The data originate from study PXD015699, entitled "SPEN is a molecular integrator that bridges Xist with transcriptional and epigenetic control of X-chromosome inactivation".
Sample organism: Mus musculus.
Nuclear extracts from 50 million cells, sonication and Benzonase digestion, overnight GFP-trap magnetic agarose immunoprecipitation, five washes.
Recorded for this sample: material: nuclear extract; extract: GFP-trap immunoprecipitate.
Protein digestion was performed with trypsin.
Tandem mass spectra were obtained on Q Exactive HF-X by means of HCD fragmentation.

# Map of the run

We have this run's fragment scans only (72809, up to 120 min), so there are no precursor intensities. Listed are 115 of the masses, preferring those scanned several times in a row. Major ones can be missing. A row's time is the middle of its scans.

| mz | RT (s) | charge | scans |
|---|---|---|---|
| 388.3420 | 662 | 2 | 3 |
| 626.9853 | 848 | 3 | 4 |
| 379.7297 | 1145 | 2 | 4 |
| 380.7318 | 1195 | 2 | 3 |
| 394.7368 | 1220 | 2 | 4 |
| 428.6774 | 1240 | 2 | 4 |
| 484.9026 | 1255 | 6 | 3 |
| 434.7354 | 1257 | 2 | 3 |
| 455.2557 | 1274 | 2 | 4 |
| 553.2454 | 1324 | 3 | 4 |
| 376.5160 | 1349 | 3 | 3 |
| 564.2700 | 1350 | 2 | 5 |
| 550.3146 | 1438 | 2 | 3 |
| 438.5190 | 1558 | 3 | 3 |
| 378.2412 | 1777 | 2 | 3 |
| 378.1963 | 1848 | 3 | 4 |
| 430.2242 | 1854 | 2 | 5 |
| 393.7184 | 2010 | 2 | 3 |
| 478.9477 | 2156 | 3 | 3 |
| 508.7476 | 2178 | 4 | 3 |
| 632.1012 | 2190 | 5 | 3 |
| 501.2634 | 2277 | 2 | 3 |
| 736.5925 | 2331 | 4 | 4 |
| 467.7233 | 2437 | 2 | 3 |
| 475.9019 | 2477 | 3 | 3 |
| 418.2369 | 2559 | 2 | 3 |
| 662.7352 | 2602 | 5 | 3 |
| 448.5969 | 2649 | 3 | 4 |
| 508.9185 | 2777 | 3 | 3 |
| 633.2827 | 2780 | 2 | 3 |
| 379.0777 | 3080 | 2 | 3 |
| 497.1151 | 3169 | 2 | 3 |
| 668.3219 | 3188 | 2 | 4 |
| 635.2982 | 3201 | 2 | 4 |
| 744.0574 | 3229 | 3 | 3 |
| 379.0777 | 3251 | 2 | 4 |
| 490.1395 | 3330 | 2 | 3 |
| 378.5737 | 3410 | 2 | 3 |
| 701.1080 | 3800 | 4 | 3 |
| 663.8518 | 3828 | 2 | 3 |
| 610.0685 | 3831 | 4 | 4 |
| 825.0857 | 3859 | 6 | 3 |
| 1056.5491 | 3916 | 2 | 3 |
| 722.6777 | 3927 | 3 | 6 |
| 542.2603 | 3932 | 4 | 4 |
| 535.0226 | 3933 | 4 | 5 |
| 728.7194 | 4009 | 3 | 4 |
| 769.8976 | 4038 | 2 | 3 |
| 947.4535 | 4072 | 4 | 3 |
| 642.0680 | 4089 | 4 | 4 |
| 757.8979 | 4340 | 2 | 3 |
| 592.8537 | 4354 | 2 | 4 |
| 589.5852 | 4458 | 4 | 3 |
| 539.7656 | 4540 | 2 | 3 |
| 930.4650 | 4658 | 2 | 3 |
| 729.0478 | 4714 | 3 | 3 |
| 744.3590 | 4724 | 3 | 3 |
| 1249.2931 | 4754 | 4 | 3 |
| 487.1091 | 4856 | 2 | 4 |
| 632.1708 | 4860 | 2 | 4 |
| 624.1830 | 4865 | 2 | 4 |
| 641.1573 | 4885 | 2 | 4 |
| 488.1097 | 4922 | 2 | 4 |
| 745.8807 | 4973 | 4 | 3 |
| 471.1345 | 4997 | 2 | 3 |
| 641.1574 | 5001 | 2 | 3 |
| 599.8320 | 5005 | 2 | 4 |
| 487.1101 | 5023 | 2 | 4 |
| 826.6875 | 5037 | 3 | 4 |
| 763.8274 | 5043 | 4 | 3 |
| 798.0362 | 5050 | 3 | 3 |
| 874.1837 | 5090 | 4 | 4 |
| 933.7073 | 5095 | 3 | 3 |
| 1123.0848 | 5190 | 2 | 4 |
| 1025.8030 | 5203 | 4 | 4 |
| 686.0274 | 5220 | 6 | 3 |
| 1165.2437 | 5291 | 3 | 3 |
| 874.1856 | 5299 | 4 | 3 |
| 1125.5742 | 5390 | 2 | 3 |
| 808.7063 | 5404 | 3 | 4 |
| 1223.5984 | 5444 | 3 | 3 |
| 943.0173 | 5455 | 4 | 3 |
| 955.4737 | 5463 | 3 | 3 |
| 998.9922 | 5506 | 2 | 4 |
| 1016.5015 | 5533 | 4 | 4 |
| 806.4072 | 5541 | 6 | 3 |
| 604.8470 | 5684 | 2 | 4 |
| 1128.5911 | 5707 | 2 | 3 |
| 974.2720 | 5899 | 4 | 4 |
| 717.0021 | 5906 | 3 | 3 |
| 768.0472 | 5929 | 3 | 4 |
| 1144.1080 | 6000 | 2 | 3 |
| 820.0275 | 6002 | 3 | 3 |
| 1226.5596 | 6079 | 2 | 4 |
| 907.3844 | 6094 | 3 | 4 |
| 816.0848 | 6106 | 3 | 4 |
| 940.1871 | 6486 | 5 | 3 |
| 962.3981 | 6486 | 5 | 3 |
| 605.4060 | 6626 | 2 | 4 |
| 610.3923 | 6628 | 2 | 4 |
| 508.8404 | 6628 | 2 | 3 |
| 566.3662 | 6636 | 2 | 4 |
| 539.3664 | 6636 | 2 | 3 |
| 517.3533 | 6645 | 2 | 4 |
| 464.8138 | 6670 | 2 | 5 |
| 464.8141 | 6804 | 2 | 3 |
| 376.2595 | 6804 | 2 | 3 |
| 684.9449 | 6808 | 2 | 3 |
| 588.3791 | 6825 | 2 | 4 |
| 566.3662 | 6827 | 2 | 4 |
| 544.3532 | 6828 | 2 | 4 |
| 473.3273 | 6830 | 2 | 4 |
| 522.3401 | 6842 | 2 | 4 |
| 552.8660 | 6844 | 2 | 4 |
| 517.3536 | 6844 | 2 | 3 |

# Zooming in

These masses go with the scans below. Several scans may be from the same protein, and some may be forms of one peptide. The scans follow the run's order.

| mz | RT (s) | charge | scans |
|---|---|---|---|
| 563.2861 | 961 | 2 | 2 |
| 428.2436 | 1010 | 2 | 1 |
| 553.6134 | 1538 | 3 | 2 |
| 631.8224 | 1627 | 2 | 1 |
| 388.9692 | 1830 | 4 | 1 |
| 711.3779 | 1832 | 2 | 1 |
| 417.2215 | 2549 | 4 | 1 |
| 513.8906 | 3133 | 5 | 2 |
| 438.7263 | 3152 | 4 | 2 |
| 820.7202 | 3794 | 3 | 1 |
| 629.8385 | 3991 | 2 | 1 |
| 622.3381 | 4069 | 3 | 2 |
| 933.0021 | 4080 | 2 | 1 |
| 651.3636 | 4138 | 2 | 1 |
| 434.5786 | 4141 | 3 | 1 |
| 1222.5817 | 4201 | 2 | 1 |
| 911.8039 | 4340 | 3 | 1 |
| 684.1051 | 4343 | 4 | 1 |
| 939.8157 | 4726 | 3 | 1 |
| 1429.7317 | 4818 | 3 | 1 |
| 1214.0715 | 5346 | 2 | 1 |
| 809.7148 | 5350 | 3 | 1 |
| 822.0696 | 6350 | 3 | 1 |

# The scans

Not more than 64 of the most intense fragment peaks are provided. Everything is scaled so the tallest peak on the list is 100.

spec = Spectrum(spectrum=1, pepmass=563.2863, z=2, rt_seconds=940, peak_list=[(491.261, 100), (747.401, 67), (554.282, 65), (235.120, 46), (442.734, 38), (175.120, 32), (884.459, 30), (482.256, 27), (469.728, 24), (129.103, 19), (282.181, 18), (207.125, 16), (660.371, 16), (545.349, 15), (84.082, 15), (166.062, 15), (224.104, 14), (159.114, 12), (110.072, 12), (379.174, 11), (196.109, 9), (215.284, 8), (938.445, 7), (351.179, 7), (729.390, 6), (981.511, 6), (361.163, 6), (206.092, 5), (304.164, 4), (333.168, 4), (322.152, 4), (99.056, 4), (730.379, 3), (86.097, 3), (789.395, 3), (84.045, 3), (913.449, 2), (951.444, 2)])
Fragment assignments: y1 175.120, y2 304.164, y5 660.371, y6 747.401, y7 884.459, y7(2+) 442.734, y8 981.511, y8(2+) 491.261, b4 379.174, y6-H2O 729.390, y6-NH3 730.379, y8-H2O(2+) 482.256, b3-H2O 224.104, b4-H2O 361.163, a4 351.179, precursor-H2O(2+) 554.282, internal PH-CO 207.125, internal PH 235.120, internal SPH 322.152, imm(E-H2O) 84.045, imm(K-NH3) 84.082, imm(L/I) 86.097, imm(H) 110.072
Putative peptide: GSPHSDLKER
How sure: near certain
Lower-ranked matches: n/a

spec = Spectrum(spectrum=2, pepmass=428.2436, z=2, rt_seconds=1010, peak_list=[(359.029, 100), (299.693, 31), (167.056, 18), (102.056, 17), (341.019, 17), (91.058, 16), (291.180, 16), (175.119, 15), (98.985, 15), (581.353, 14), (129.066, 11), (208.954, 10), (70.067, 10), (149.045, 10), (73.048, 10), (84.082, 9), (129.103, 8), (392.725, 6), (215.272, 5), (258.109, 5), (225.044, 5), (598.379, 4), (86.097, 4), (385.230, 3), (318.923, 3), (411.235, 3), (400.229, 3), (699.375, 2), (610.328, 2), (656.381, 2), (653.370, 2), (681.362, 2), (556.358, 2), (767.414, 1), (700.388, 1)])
Fragment assignments: y1 175.119, y5 598.379, y5(2+) 299.693, y7(2+) 392.725, b2 129.066, b3 258.109, b6 610.328, b7 681.362, y3-NH3 385.230, y5-NH3 581.353, y5-NH3(2+) 291.180, y7-NH3 767.414, a7 653.370, imm(P) 70.067, imm(E) 102.056
Putative peptide: AGEPVRAR
How sure: near certain
Lower-ranked matches: n/a

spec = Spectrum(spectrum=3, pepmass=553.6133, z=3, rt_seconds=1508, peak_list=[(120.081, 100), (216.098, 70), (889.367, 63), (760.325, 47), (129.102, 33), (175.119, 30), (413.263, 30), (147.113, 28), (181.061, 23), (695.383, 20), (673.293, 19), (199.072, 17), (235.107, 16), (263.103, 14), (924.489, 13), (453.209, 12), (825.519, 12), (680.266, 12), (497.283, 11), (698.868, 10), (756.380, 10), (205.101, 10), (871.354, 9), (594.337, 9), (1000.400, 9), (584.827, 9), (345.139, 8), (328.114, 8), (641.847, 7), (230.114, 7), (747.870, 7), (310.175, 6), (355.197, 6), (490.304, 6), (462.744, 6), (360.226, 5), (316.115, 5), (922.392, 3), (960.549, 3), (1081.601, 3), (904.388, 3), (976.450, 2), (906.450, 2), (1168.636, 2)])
Fragment assignments: y1 147.113, y3 360.226, y4 497.283, y10 1081.601, y11 1168.636, y11(2+) 584.827, y12(2+) 641.847, y13(2+) 698.868, y14(2+) 756.380, b2 263.103, y1-H2O 129.102, a2 235.107, imm(F) 120.081
Putative peptide: FDNNSGQSAIKHNVK
How sure: near certain
Lower-ranked matches: n/a
Apparently also in the isolation window: SQESGYYDR, 2+, precursor 552.73. Ions: y1 175.119, b2 216.098, b3 345.139, y3 453.209, y5 673.293, y6 760.325, y7 889.367

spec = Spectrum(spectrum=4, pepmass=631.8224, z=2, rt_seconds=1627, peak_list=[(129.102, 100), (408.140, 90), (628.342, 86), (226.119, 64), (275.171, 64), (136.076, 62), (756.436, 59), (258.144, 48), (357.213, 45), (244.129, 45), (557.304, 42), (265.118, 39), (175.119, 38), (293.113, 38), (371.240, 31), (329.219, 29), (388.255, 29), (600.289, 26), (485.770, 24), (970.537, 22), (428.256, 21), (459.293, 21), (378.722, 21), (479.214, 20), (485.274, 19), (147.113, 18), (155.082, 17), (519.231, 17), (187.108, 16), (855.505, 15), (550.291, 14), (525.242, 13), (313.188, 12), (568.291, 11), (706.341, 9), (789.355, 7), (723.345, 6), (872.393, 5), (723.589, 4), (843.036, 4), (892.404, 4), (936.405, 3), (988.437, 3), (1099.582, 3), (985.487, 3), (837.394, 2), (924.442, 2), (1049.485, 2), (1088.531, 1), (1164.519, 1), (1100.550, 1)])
Fragment assignments: y1 175.119, y3 371.240, y5 557.304, y6 628.342, y7 756.436, y7(2+) 378.722, y8 855.505, y8(2+) 428.256, y9 970.537, y9(2+) 485.770, y10 1099.582, y10(2+) 550.291, b2 293.113, b3 408.140, b6 706.341, b8 892.404, b10 1088.531, a2 265.118, imm(Y) 136.076
Putative peptide: YEDVKAGEPVR
How sure: near certain
Lower-ranked matches: n/a

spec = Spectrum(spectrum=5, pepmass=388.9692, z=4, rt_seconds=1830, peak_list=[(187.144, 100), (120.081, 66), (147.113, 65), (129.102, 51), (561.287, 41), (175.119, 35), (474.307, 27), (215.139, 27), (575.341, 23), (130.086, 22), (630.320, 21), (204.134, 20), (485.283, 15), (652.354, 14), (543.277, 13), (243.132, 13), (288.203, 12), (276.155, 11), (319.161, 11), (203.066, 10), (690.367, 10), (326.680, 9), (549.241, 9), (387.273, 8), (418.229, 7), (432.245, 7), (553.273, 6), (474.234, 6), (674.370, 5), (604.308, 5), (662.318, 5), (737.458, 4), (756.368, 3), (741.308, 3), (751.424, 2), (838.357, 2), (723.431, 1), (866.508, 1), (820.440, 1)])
Fragment assignments: y1 175.119, y2 288.203, y3 387.273, y4 474.307, b6 652.354, b6(2+) 326.680, b7 751.424, b8-H2O 820.440, a7 723.431
Putative peptide: ARHTSVVSSGPSVLR
How sure: near certain
Lower-ranked matches: n/a

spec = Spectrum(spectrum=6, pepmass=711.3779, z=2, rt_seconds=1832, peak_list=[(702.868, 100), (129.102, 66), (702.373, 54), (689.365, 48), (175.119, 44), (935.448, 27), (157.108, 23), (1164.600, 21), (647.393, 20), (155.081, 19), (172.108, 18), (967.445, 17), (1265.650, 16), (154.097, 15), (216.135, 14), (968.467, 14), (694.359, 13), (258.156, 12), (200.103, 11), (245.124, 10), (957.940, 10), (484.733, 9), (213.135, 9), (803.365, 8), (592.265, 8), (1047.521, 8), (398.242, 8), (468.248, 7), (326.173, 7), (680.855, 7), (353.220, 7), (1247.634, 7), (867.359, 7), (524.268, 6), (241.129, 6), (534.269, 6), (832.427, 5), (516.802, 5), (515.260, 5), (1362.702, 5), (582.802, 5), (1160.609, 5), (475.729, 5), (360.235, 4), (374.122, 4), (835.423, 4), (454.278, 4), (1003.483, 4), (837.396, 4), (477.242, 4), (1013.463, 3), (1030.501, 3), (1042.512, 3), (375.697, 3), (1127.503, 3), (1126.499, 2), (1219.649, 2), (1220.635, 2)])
Fragment assignments: y1 175.119, y8 968.467, y9(2+) 534.269, y10 1164.600, y10(2+) 582.802, y11 1265.650, b2 258.156, b4 454.278, b7 832.427, b9 1047.521, b9(2+) 524.268, b10 1160.609, b11 1247.634, y1-H2O 157.108, y2-NH3 245.124, y8-H2O(2+) 475.729, b2-NH3 241.129, b9-NH3 1030.501, b9-H2O(2+) 515.260, a11 1219.649, precursor-H2O(2+) 702.373, precursor-NH3(2+) 702.868
Putative peptide: RTPVSYQNTISR
How sure: near certain
Lower-ranked matches: n/a

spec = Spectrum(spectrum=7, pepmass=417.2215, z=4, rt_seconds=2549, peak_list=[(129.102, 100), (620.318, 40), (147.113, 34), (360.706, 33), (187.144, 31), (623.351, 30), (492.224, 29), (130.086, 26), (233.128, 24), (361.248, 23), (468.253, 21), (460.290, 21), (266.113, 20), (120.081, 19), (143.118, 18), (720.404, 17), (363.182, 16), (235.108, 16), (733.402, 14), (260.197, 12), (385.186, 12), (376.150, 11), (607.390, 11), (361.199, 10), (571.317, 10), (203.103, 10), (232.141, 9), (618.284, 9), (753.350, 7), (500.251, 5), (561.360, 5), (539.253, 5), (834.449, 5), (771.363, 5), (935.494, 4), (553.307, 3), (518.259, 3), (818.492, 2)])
Fragment assignments: y2 232.141, y3 363.182, y4 492.224, y5 620.318, y6 733.402, y7 834.449, y8 935.494, y8(2+) 468.253, y10(2+) 553.307, b6 618.284, internal PYD 376.150
Putative peptide: GKPYDGITTIKEMGR
How sure: near certain
Lower-ranked matches: n/a

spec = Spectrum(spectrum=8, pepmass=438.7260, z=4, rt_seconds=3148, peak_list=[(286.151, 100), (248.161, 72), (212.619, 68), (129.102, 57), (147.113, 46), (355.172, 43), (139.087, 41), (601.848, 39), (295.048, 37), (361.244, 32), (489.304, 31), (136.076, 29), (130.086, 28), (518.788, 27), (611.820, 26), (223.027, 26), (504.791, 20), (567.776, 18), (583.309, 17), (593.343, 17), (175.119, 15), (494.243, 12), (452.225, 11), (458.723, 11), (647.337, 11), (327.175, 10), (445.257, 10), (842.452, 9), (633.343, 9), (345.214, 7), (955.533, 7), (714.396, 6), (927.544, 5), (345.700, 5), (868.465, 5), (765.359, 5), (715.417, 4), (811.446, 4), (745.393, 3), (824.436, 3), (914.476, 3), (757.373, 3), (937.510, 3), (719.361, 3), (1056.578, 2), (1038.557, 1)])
Fragment assignments: y1 147.113, y2 248.161, y3 361.244, y5 489.304, y11(2+) 601.848, b2 286.151, b7(2+) 458.723, b8(2+) 494.243, b9(2+) 567.776, y1-H2O 129.102, y1-NH3 130.086, b3-H3PO4 355.172, b4-H3PO4 452.225, b8-H3PO4(2+) 445.257, b9-H3PO4(2+) 518.788, b10-H3PO4(2+) 583.309, b11-H3PO4(2+) 611.820, b12-H3PO4(2+) 647.337, internal PIRAFE 714.396
Putative peptide: RES[Phospho]PPIRAFEGAITK
How sure: near certain
Lower-ranked matches: n/a

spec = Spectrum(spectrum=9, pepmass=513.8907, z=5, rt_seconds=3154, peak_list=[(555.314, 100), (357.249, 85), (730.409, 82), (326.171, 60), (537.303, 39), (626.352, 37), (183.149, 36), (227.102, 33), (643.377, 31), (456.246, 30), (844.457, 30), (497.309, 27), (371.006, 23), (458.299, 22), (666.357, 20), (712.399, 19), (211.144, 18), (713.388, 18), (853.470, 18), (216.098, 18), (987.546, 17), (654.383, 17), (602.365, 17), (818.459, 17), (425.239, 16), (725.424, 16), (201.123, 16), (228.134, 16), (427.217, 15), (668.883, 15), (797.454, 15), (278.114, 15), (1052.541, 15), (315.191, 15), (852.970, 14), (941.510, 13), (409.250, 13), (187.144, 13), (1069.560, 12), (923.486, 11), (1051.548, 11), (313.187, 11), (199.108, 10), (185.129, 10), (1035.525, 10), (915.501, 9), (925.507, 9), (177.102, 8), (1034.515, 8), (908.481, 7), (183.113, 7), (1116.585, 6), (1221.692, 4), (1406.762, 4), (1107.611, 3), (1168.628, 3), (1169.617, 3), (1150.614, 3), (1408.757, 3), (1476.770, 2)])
Fragment assignments: y3 357.249, y4 458.299, y6 643.377, y7 730.409, y10 987.546, y11 1116.585, b4 456.246, b5 555.314, b6 654.383, b12(2+) 668.883, b13(2+) 725.424, b15(2+) 818.459, y5-H2O 497.309, y6-NH3 626.352, y6-H2O(2+) 313.187, y7-H2O 712.399, y7-NH3 713.388, b5-H2O 537.303, b16-H2O(2+) 852.970, internal SI-H2O 183.113, internal PI-CO 183.149, internal TP 199.108, internal SI 201.123, internal PI 211.144, internal QS 216.098, internal PE 227.102, internal VQ 228.134, internal PEV 326.171, internal PEVV 425.239, internal TPEV 427.217, b16-H2O(2+) iso1 853.470
Putative peptide: KTPEVVQSTRPIIEGSISQGTPIK
How sure: near certain
Lower-ranked matches: n/a

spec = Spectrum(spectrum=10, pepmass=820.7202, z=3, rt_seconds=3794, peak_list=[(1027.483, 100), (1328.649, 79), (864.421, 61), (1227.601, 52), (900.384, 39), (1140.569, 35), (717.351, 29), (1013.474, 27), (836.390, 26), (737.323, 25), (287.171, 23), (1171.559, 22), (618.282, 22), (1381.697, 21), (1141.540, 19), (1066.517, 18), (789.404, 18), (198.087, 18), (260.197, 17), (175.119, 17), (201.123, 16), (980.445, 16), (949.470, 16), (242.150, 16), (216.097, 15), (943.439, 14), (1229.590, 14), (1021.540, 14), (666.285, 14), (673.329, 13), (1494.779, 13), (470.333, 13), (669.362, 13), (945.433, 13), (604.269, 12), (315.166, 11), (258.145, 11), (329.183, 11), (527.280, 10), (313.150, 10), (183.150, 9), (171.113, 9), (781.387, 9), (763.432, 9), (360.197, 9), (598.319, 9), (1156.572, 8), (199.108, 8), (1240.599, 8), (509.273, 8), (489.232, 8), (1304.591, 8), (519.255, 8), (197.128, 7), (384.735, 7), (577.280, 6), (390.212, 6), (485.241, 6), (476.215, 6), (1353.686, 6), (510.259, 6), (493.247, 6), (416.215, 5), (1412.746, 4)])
Fragment assignments: y1 175.119, y3 390.212, y4 519.255, y5 666.285, y6 737.323, y7 900.384, y8 1013.474, y9 1141.540, y10 1304.591, b2 242.150, b3 329.183, b5 527.280, b11 1156.572, y6-CH4SO 673.329, y7-CH4SO 836.390, y8-CH4SO 949.470, y10-CH4SO 1240.599, b5-H2O 509.273, b5-NH3 510.259
Putative peptide: QLSPTPGYPSQYQLYAM[Oxidation]ENTR
How sure: near certain
Lower-ranked matches: n/a

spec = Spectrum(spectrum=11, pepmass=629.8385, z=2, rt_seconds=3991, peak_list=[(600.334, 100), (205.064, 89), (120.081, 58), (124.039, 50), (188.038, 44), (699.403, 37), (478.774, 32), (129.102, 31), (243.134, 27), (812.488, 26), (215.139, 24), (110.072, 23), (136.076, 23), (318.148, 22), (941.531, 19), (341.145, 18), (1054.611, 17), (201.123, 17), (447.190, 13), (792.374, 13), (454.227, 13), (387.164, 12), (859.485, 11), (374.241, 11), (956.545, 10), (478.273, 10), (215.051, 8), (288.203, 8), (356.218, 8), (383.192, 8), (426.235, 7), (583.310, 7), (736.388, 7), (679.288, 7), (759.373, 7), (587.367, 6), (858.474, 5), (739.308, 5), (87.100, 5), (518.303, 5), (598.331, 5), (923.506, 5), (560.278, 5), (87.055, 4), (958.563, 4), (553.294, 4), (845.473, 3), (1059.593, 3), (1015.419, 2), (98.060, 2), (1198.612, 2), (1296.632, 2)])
Fragment assignments: y3 374.241, y5 600.334, y6 699.403, y7 812.488, y8 941.531, y9 1054.611, b2 205.064, b3 318.148, b4 447.190, b5 560.278, y1-H2O 129.102, y5-NH3 583.310, b4-CH4SO 383.192, internal PEN 341.145, internal LEI 356.218, internal PENI 454.227, imm(N) 87.055
Putative peptide: GM[Oxidation]LEIVPENIK
How sure: near certain
Lower-ranked matches: n/a

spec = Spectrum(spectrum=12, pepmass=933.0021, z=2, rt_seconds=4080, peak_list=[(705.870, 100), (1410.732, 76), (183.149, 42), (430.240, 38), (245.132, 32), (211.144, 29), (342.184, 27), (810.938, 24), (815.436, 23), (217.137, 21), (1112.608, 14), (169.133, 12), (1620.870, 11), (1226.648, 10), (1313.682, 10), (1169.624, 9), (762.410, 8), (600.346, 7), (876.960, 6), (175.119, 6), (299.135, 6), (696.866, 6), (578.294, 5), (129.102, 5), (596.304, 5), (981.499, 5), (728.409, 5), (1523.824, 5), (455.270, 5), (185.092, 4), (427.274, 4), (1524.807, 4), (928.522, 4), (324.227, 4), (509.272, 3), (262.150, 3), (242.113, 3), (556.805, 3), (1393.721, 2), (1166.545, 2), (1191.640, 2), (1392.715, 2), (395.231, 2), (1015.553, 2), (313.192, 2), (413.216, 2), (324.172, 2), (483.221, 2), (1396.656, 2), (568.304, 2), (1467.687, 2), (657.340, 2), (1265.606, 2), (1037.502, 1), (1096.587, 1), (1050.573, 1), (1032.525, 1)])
Fragment assignments: y1 175.119, y2 262.150, y4 430.240, y6 600.346, y7 728.409, y8 815.436, y9 928.522, y10 1015.553, y11 1112.608, y11(2+) 556.805, y12 1169.624, y13 1226.648, y14 1313.682, y14(2+) 657.340, y15 1410.732, y15(2+) 705.870, y16 1523.824, y16(2+) 762.410, y17 1620.870, y17(2+) 810.938, b2 245.132, b3 342.184, b4 455.270, b11 1050.573, y4-NH3 413.216, y15-H2O 1392.715, y15-H2O(2+) 696.866, b3-H2O 324.172, a2 217.137, a4 427.274, internal PL-CO 183.149, internal PS 185.092, internal PL 211.144, internal PSG 242.113, internal PSGG 299.135, internal PLPS 395.231, internal PSGGPS 483.221, internal PLPSGG 509.272, y15-H2O iso1 1393.721
Putative peptide: IMPLPSGGPSISQGLPASR
How sure: near certain
Lower-ranked matches: n/a

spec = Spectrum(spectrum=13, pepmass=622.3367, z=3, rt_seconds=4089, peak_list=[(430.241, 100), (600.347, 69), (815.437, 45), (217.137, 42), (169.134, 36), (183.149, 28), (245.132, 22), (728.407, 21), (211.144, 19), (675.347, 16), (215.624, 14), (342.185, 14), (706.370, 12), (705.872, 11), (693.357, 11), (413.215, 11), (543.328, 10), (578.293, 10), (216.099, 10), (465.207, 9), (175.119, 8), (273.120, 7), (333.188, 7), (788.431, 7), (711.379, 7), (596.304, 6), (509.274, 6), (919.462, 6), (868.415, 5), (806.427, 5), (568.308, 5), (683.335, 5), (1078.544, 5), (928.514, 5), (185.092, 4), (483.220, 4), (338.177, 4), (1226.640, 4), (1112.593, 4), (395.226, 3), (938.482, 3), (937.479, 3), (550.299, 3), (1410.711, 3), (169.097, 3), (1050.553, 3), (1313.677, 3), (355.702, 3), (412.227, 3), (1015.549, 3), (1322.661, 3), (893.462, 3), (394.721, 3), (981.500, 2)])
Same neutral mass as scan 12, at another charge and at about the same time. Recurring here: scan 12's y8, y9, y10, y11, y13, y14, y15 and y15(2+).
Fragment assignments: y1 175.119, y3 333.188, y4 430.241, y4(2+) 215.624, y5 543.328, y6 600.347, y7 728.407, y8 815.437, y9 928.514, y10 1015.549, y11 1112.593, y13 1226.640, y14 1313.677, y15 1410.711, y15(2+) 705.872, b2 245.132, b3 342.185, b10 937.479, b11 1050.553, b14 1322.661, y4-H2O 412.227, y4-NH3 413.215, y7-NH3 711.379, y7-H2O(2+) 355.702, b10-H2O 919.462, a2 217.137, internal PA 169.097, internal PL-CO 183.149, internal PS 185.092, internal PL 211.144, internal SQ 216.099, internal SQG 273.120, internal PLPS 395.226, internal PSGGPS 483.220, internal PLPSGG 509.274, y15(2+) iso1 706.370, b10 iso1 938.482
Putative peptide: IMPLPSGGPSISQGLPASR
How sure: near certain
Lower-ranked matches: n/a

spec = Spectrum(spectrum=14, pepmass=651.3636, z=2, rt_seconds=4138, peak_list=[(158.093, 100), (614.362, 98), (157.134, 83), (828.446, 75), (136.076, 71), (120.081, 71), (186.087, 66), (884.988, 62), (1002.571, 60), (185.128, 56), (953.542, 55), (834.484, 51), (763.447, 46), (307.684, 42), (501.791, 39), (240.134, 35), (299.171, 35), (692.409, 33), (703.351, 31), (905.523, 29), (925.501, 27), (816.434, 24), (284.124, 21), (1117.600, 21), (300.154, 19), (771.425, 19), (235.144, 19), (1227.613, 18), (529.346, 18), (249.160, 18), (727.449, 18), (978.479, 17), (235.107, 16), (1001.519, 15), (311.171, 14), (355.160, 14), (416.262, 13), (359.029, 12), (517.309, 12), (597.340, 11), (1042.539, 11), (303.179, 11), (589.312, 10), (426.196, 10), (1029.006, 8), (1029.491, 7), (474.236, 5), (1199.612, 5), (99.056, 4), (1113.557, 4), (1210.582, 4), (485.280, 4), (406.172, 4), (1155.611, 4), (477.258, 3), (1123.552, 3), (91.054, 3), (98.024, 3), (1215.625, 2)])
Fragment assignments: y2 303.179, y3 416.262, y4 529.346, y5 692.409, y6 763.447, y7 834.484, y8 905.523, y9 1002.571, y9(2+) 501.791, y10 1117.600, b2 185.128, b3 300.154, y1-NH3 158.093, a2 157.134, internal AY 235.107, internal PAA 240.134, internal DPA 284.124, internal PAAA 311.171, internal DPAA 355.160, internal PAAAY 474.236, imm(Y) 136.076
Putative peptide: ALDPAAAYLLQR
How sure: near certain
Lower-ranked matches: n/a
Apparently also in the isolation window: NALNGIRFDPEIPQTLR, 3+, precursor 652.02. Ions: b2 186.087, b3 299.171, y4 517.309, y5 614.362, y6 727.449, y8 953.542, b9 1001.519, b11 1227.613

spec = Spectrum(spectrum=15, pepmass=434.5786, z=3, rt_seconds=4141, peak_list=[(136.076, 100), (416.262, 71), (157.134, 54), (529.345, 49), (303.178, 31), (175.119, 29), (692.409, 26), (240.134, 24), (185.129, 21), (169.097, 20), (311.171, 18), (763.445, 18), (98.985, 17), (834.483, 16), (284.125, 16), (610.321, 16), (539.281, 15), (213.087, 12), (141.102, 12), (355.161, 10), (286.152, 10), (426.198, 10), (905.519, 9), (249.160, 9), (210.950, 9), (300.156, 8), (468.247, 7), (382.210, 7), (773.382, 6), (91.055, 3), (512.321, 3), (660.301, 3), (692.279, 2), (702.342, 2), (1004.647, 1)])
The same neutral mass as scan 14, at another charge and at about the same time. Recurring here: that scan's b3, y2, y3, y4, y5, y6, y7 and y8.
Fragment assignments: y1 175.119, y2 303.178, y3 416.262, y4 529.345, y5 692.409, y6 763.445, y7 834.483, y8 905.519, b2 185.129, b3 300.156, b5 468.247, b6 539.281, b7 610.321, b8 773.382, y2-NH3 286.152, y4-NH3 512.321, a2 157.134, internal PA-CO 141.102, internal PA 169.097, internal DP 213.087, internal PAA 240.134, internal DPA 284.125, internal PAAA 311.171, internal DPAA 355.161, imm(Y) 136.076
Putative peptide: ALDPAAAYLLQR
How sure: near certain
Lower-ranked matches: n/a

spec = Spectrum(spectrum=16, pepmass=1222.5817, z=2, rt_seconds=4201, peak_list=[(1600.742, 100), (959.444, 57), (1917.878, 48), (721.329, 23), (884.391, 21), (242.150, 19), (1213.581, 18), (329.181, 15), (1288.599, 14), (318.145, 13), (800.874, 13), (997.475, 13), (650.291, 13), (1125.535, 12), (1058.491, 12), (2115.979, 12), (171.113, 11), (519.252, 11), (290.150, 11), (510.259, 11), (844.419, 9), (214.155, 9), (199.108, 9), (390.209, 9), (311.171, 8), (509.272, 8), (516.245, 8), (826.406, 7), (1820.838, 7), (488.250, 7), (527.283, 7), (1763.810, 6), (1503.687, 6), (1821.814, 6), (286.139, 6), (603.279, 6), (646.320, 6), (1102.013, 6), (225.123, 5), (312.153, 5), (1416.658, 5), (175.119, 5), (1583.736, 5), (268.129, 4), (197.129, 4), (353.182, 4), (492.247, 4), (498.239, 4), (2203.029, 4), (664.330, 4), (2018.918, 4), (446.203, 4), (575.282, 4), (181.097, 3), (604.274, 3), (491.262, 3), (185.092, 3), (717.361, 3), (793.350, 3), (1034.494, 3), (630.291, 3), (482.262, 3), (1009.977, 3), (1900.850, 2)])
Relative to scan 10, the neutral mass is about 15.99 Da lighter. The peaks in common include that scan's b2, b3, b5, y1, y3 and y4. Moved by the same mass: scan 10's y5 to 650.291, y6 to 721.329, y7 to 884.391, y8 to 997.475, y9 to 1125.535.
Fragment assignments: y1 175.119, y3 390.209, y4 519.252, y5 650.291, y6 721.329, y7 884.391, y8 997.475, y9 1125.535, y10 1288.599, y11 1416.658, y12 1503.687, y13 1600.742, y13(2+) 800.874, y14 1763.810, y15 1820.838, y16 1917.878, y16(2+) 959.444, y17 2018.918, y18 2115.979, y18(2+) 1058.491, y19 2203.029, y19(2+) 1102.013, b2 242.150, b3 329.181, b5 527.283, b8 844.419, y16-NH3 1900.850, b2-NH3 225.123, b3-H2O 311.171, b3-NH3 312.153, b5-H2O 509.272, b5-NH3 510.259, b7-NH3 664.330, b8-H2O 826.406, a2 214.155, precursor-H2O(2+) 1213.581, internal PT-CO 171.113, internal PT-H2O 181.097, internal SP 185.092, internal PT 199.108, internal SPT-H2O 268.129, internal SPT 286.139, internal PGY 318.145, internal PTPG 353.182, internal PTPGY 516.245, internal PSQYQ 604.274, internal PGYPSQ 630.291, internal PSQYQL 717.361
Putative peptide: QLSPTPGYPSQYQLYAMENTR
How sure: near certain
Lower-ranked matches: n/a

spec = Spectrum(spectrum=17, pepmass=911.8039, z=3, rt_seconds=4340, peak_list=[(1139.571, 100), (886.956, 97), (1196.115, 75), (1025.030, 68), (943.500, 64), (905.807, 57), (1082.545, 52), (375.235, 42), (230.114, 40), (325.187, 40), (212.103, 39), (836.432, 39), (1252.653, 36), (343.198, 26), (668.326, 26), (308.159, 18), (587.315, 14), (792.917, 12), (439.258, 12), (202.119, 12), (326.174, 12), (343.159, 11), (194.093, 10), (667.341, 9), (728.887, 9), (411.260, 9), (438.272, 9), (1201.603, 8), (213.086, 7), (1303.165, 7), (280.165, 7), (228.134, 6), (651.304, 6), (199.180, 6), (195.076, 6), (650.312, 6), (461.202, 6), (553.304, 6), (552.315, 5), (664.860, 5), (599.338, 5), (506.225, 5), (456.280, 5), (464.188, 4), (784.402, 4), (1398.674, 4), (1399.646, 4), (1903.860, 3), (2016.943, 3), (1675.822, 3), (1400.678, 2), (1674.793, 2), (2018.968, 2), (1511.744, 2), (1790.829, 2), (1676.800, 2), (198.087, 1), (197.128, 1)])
Fragment assignments: y3 375.235, y5 587.315, y10(2+) 599.338, y11(2+) 664.860, y12(2+) 728.887, y13(2+) 792.917, y14(2+) 836.432, y15(2+) 886.956, y16(2+) 943.500, y17(2+) 1025.030, y18(2+) 1082.545, y19(2+) 1139.571, y20(2+) 1196.115, y21(2+) 1252.653, y22(2+) 1303.165, b2 230.114, b3 343.198, b4 456.280, y13-NH3(2+) 784.402, b2-H2O 212.103, b2-NH3 213.086, b3-H2O 325.187, b3-NH3 326.174, b4-H2O 438.272, b4-NH3 439.258, b5-H2O 552.315, b5-NH3 553.304, b6-H2O 667.341, b6-NH3 668.326, a2 202.119, precursor-H2O(3+) 905.807, internal LN 228.134, internal LND 343.159, internal LNDY 506.225
Putative peptide: QTILNDYITSQQMQVNLRPDVTR
How sure: near certain
Lower-ranked matches: n/a

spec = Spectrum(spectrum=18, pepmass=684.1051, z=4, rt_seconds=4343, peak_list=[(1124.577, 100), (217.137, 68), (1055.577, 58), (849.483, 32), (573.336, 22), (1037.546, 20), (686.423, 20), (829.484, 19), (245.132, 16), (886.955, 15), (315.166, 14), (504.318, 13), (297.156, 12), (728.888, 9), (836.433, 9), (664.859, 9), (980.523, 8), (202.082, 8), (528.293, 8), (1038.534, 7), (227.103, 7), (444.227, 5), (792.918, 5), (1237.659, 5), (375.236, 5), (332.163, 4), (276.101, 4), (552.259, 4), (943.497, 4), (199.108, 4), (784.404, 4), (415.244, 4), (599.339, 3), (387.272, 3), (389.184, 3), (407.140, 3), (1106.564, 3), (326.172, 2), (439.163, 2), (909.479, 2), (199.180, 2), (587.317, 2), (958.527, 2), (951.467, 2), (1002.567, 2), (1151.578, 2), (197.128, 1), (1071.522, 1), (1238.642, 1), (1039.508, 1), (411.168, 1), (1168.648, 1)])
The same neutral mass as scan 17, in a different charge state and at about the same time. Recurring here: that scan's y5, y10(2+), y11(2+), y12(2+), y13(2+), y14(2+), y15(2+) and y16(2+).
Fragment assignments: y3 375.236, y5 587.317, y10(2+) 599.339, y11(2+) 664.859, y12(2+) 728.888, y13(2+) 792.918, y14(2+) 836.433, y15(2+) 886.955, y16(2+) 943.497, y13-NH3(2+) 784.404, b3-NH3 326.172
Putative peptide: QTILNDYITSQQMQVNLRPDVTR
How sure: very likely
Lower-ranked matches: n/a

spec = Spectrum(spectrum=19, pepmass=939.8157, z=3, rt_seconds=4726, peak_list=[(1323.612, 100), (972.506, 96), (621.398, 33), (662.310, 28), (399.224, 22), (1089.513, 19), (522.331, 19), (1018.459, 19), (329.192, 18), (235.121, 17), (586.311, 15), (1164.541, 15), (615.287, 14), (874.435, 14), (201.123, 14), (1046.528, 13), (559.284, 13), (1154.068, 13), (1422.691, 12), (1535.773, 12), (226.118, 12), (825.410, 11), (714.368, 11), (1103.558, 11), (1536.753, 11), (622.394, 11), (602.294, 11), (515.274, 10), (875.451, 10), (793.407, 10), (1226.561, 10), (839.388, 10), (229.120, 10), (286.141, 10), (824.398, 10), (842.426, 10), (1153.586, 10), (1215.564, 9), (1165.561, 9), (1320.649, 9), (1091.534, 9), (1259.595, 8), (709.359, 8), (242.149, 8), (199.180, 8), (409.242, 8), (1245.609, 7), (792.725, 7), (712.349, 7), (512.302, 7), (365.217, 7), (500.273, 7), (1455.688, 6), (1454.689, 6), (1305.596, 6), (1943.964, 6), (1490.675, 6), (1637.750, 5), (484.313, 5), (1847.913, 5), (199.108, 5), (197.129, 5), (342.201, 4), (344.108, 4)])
Fragment assignments: y5 615.287, y10 1018.459, y11 1089.513, y12 1226.561, y13 1323.612, y13(2+) 662.310, y14 1422.691, y15 1535.773, y17(2+) 875.451, y19 1943.964, y19(2+) 972.506, y22(2+) 1153.586, b4 399.224, b5 512.302, b8 874.435, y13-H2O 1305.596, a5 484.313, internal VP 197.129, internal PT 199.108, internal ID-CO 201.123, internal ID 229.120, internal PH 235.121, internal STP 286.141, internal IID 342.201, internal PPTI 409.242, internal PPTIL 522.331, internal PPTILV 621.398
Putative peptide: GIIDLTNM[Oxidation]PPTILVPHAGGTSTPPMDR
How sure: very likely
Lower-ranked matches: n/a

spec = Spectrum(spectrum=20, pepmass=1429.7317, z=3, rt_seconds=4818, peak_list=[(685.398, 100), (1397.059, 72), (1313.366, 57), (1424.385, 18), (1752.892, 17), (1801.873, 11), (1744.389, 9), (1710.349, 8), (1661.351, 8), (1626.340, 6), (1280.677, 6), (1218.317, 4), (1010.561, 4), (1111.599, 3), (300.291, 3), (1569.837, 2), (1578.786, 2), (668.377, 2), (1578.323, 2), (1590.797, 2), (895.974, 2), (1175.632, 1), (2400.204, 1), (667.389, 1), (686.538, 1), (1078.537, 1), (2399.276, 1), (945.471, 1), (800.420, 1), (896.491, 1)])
Fragment assignments: y6 685.398, y7 800.420, y9 1010.561, y10 1111.599, y23 2399.276, y29(2+) 1569.837, b32(2+) 1744.389, b33(2+) 1801.873, y6-H2O 667.389, y6-NH3 668.377, y8-NH3 896.491, b16-H3PO4(2+) 895.974, b33-H3PO4(2+) 1752.892, precursor-H3PO4(3+) 1397.059
Putative peptide: S[Phospho]PSPSVRTQETILQQRPSVFQGTNGTSVITPLDPTAQLR
How sure: long shot
Lower-ranked matches: SPS[Phospho]PSVRTQETILQQRPSVFQGTNGTSVITPLDPTAQLR (long shot); SPSPS[Phospho]VRTQETILQQRPSVFQGTNGTSVITPLDPTAQLR (long shot)
These differ only in where the modification sits.

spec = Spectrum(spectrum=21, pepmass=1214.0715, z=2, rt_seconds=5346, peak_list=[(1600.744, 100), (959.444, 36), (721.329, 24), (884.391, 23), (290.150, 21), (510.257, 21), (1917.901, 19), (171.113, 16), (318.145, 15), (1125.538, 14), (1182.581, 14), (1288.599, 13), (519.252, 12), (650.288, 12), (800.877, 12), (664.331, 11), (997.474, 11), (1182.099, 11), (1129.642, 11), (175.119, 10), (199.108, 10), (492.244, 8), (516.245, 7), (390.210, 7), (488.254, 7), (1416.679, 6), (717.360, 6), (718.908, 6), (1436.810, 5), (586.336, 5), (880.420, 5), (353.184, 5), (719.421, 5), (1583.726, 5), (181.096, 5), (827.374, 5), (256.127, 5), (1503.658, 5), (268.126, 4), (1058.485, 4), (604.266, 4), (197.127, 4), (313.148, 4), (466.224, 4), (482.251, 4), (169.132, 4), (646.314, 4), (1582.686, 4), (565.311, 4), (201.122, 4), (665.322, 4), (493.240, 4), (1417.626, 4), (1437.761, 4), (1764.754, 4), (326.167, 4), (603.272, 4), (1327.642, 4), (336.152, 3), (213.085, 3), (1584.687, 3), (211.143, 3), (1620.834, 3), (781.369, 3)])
Against scan 16, this peptide measures about 17.02 Da lighter. Shared peaks include that scan's y7, y8, y9, y10, y13, y13(2+), y16(2+) and y18(2+). Shifted by that mass: scan 16's b5 to 510.257.
Fragment assignments: y1 175.119, y3 390.210, y4 519.252, y5 650.288, y6 721.329, y7 884.391, y8 997.474, y9 1125.538, y10 1288.599, y13 1600.744, y13(2+) 800.877, y16(2+) 959.444, y18(2+) 1058.485, b5 510.257, b7 664.331, y13-NH3 1583.726, b5-H2O 492.244, b7-H2O 646.314, a2 197.127, internal PT-CO 171.113, internal PT-H2O 181.096, internal PT 199.108, internal LS 201.122, internal PGY 318.145, internal PTPG 353.184, internal PTPGY 516.245, internal PSQYQL 717.360
Putative peptide: [Gln->pyro-Glu]-QLSPTPGYPSQYQLYAMENTR
How sure: near certain
Lower-ranked matches: n/a

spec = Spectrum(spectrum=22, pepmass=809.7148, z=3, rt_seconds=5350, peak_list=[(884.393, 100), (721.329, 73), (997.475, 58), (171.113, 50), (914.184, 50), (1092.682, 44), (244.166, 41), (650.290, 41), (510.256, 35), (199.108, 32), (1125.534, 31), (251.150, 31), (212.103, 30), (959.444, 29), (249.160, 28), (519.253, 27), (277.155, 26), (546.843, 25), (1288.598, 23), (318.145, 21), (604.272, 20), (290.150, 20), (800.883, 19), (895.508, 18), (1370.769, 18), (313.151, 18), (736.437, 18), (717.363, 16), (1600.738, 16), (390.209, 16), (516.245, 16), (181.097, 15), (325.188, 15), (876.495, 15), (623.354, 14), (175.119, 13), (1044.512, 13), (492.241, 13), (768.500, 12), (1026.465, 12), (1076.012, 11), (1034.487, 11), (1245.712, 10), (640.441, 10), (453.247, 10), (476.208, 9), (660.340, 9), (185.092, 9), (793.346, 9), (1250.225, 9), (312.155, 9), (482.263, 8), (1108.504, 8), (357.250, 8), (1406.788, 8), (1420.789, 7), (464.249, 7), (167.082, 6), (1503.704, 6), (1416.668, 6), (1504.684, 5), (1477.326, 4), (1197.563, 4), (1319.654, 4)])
Same neutral mass as scan 21, in a different charge state and at about the same time. Recurring here: that scan's y6, y7, y8, y9, y10, y13, y13(2+) and y16(2+).
Fragment assignments: y1 175.119, y3 390.209, y4 519.253, y5 650.290, y6 721.329, y7 884.393, y8 997.475, y9 1125.534, y10 1288.598, y11 1416.668, y13 1600.738, y13(2+) 800.883, y16(2+) 959.444, b3 312.155, b5 510.256, y9-NH3 1108.504, b5-H2O 492.241, a5 482.263, internal SP-H2O 167.082, internal PT-CO 171.113, internal PT-H2O 181.097, internal SP 185.092, internal PT 199.108, internal LY-CO 249.160, internal LY 277.155, internal PSQ 313.151, internal PGY 318.145, internal PTPGY 516.245, internal PSQYQ 604.272
Putative peptide: [Gln->pyro-Glu]-QLSPTPGYPSQYQLYAMENTR
How sure: near certain
Lower-ranked matches: n/a

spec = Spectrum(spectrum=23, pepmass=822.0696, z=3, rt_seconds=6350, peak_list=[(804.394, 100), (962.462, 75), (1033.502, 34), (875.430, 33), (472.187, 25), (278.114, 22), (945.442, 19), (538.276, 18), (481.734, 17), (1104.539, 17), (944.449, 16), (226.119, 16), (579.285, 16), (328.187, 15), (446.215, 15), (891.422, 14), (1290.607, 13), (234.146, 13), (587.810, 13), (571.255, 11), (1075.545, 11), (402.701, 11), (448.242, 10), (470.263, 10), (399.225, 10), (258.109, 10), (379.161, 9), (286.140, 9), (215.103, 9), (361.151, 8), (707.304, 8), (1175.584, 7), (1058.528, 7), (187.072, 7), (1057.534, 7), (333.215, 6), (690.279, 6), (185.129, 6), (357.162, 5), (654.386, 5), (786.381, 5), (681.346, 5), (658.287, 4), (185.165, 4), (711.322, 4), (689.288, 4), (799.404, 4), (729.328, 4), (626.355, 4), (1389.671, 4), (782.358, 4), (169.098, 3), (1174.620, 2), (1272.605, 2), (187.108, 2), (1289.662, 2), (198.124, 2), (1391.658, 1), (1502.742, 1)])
Fragment assignments: y2 234.146, y3 333.215, y4 448.242, y5 579.285, y7 804.394, y7(2+) 402.701, y8 875.430, y9(2+) 481.734, y10 1033.502, y11 1104.539, y12 1175.584, y13 1290.607, y14 1389.671, b2 278.114, b3 379.161, b7 707.304, b9 891.422, b10 962.462, b11 1075.545, b12 1174.620, b16 1502.742, y7-H2O 786.381, b3-H2O 361.151, b7-H2O 689.288, b7-NH3 690.279, b10-H2O 944.449, b10-NH3 945.442, b11-H2O 1057.534, b11-NH3 1058.528, b13-NH3 1272.605, internal AP 169.098, internal AL 185.129, internal AD 187.072, internal VS 187.108, internal PQ-CO 198.124, internal VD 215.103, internal PQ 226.119, internal AAD 258.109, internal VDA 286.140, internal LVD 328.187, internal PQM 357.162, internal ALVD 399.225, internal PQMD 472.187, internal PQMDV 571.255, internal PQMDVS 658.287
Putative peptide: YNTAADALAALVDAAASAPQMDVSK
How sure: near certain
Lower-ranked matches: n/a

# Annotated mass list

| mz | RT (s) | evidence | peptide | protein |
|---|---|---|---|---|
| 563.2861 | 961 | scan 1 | GSPHSDLKER | Ncor1 |
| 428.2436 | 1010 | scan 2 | AGEPVRAR | Ncor1 |
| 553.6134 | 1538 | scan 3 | FDNNSGQSAIKHNVK | Ncor1 |
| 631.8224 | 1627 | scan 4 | YEDVKAGEPVR | Ncor1 |
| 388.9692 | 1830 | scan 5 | ARHTSVVSSGPSVLR | Ncor1 |
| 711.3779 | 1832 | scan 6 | RTPVSYQNTISR | Ncor1 |
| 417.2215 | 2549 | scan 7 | GKPYDGITTIKEMGR | Ncor1 |
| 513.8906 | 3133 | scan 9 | KTPEVVQSTRPIIEGSISQGTPIK | Ncor1 |
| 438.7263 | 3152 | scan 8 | RES[Phospho]PPIRAFEGAITK | Ncor1 |
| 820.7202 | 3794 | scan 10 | QLSPTPGYPSQYQLYAM[Oxidation]ENTR | Ncor1 |
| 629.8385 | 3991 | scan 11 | GM[Oxidation]LEIVPENIK | Ncor1 |
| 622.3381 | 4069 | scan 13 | IMPLPSGGPSISQGLPASR | Ncor1 |
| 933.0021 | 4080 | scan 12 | IMPLPSGGPSISQGLPASR | Ncor1 |
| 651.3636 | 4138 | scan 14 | ALDPAAAYLLQR | Ncor1 |
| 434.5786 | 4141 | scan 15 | ALDPAAAYLLQR | Ncor1 |
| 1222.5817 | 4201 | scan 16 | QLSPTPGYPSQYQLYAMENTR | Ncor1 |
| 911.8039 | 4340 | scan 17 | QTILNDYITSQQMQVNLRPDVTR | Ncor1 |
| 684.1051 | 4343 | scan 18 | QTILNDYITSQQMQVNLRPDVTR | Ncor1 |
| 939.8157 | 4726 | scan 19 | GIIDLTNM[Oxidation]PPTILVPHAGGTSTPPMDR | Ncor1 |
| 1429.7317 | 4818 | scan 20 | S[Phospho]PSPSVRTQETILQQRPSVFQGTNGTSVITPLDPTAQLR (only a guess) | Ncor1, if the peptide is right |
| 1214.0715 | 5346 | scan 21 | [Gln->pyro-Glu]-QLSPTPGYPSQYQLYAMENTR | Ncor1 |
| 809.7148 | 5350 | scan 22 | [Gln->pyro-Glu]-QLSPTPGYPSQYQLYAMENTR | Ncor1 |
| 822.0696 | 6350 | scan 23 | YNTAADALAALVDAAASAPQMDVSK | Ncor1 |

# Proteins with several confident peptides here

- Scans 1, 2, 3, 4, 5, 6, 7, 8, 9, 10, 11, 12, 13, 14, 15, 16, 17, 18, 19, 21, 22 and 23: 16 peptides of Nuclear receptor corepressor 1 (Ncor1, Q60974). These scans cover residues 1291-1300, 1331-1360, 1377-1415, 1427-1437, 1444-1469, 1492-1503, 1584-1639, 1657-1683 and 1811-1854 of its 2453 residues. Scan 20 may belong here too.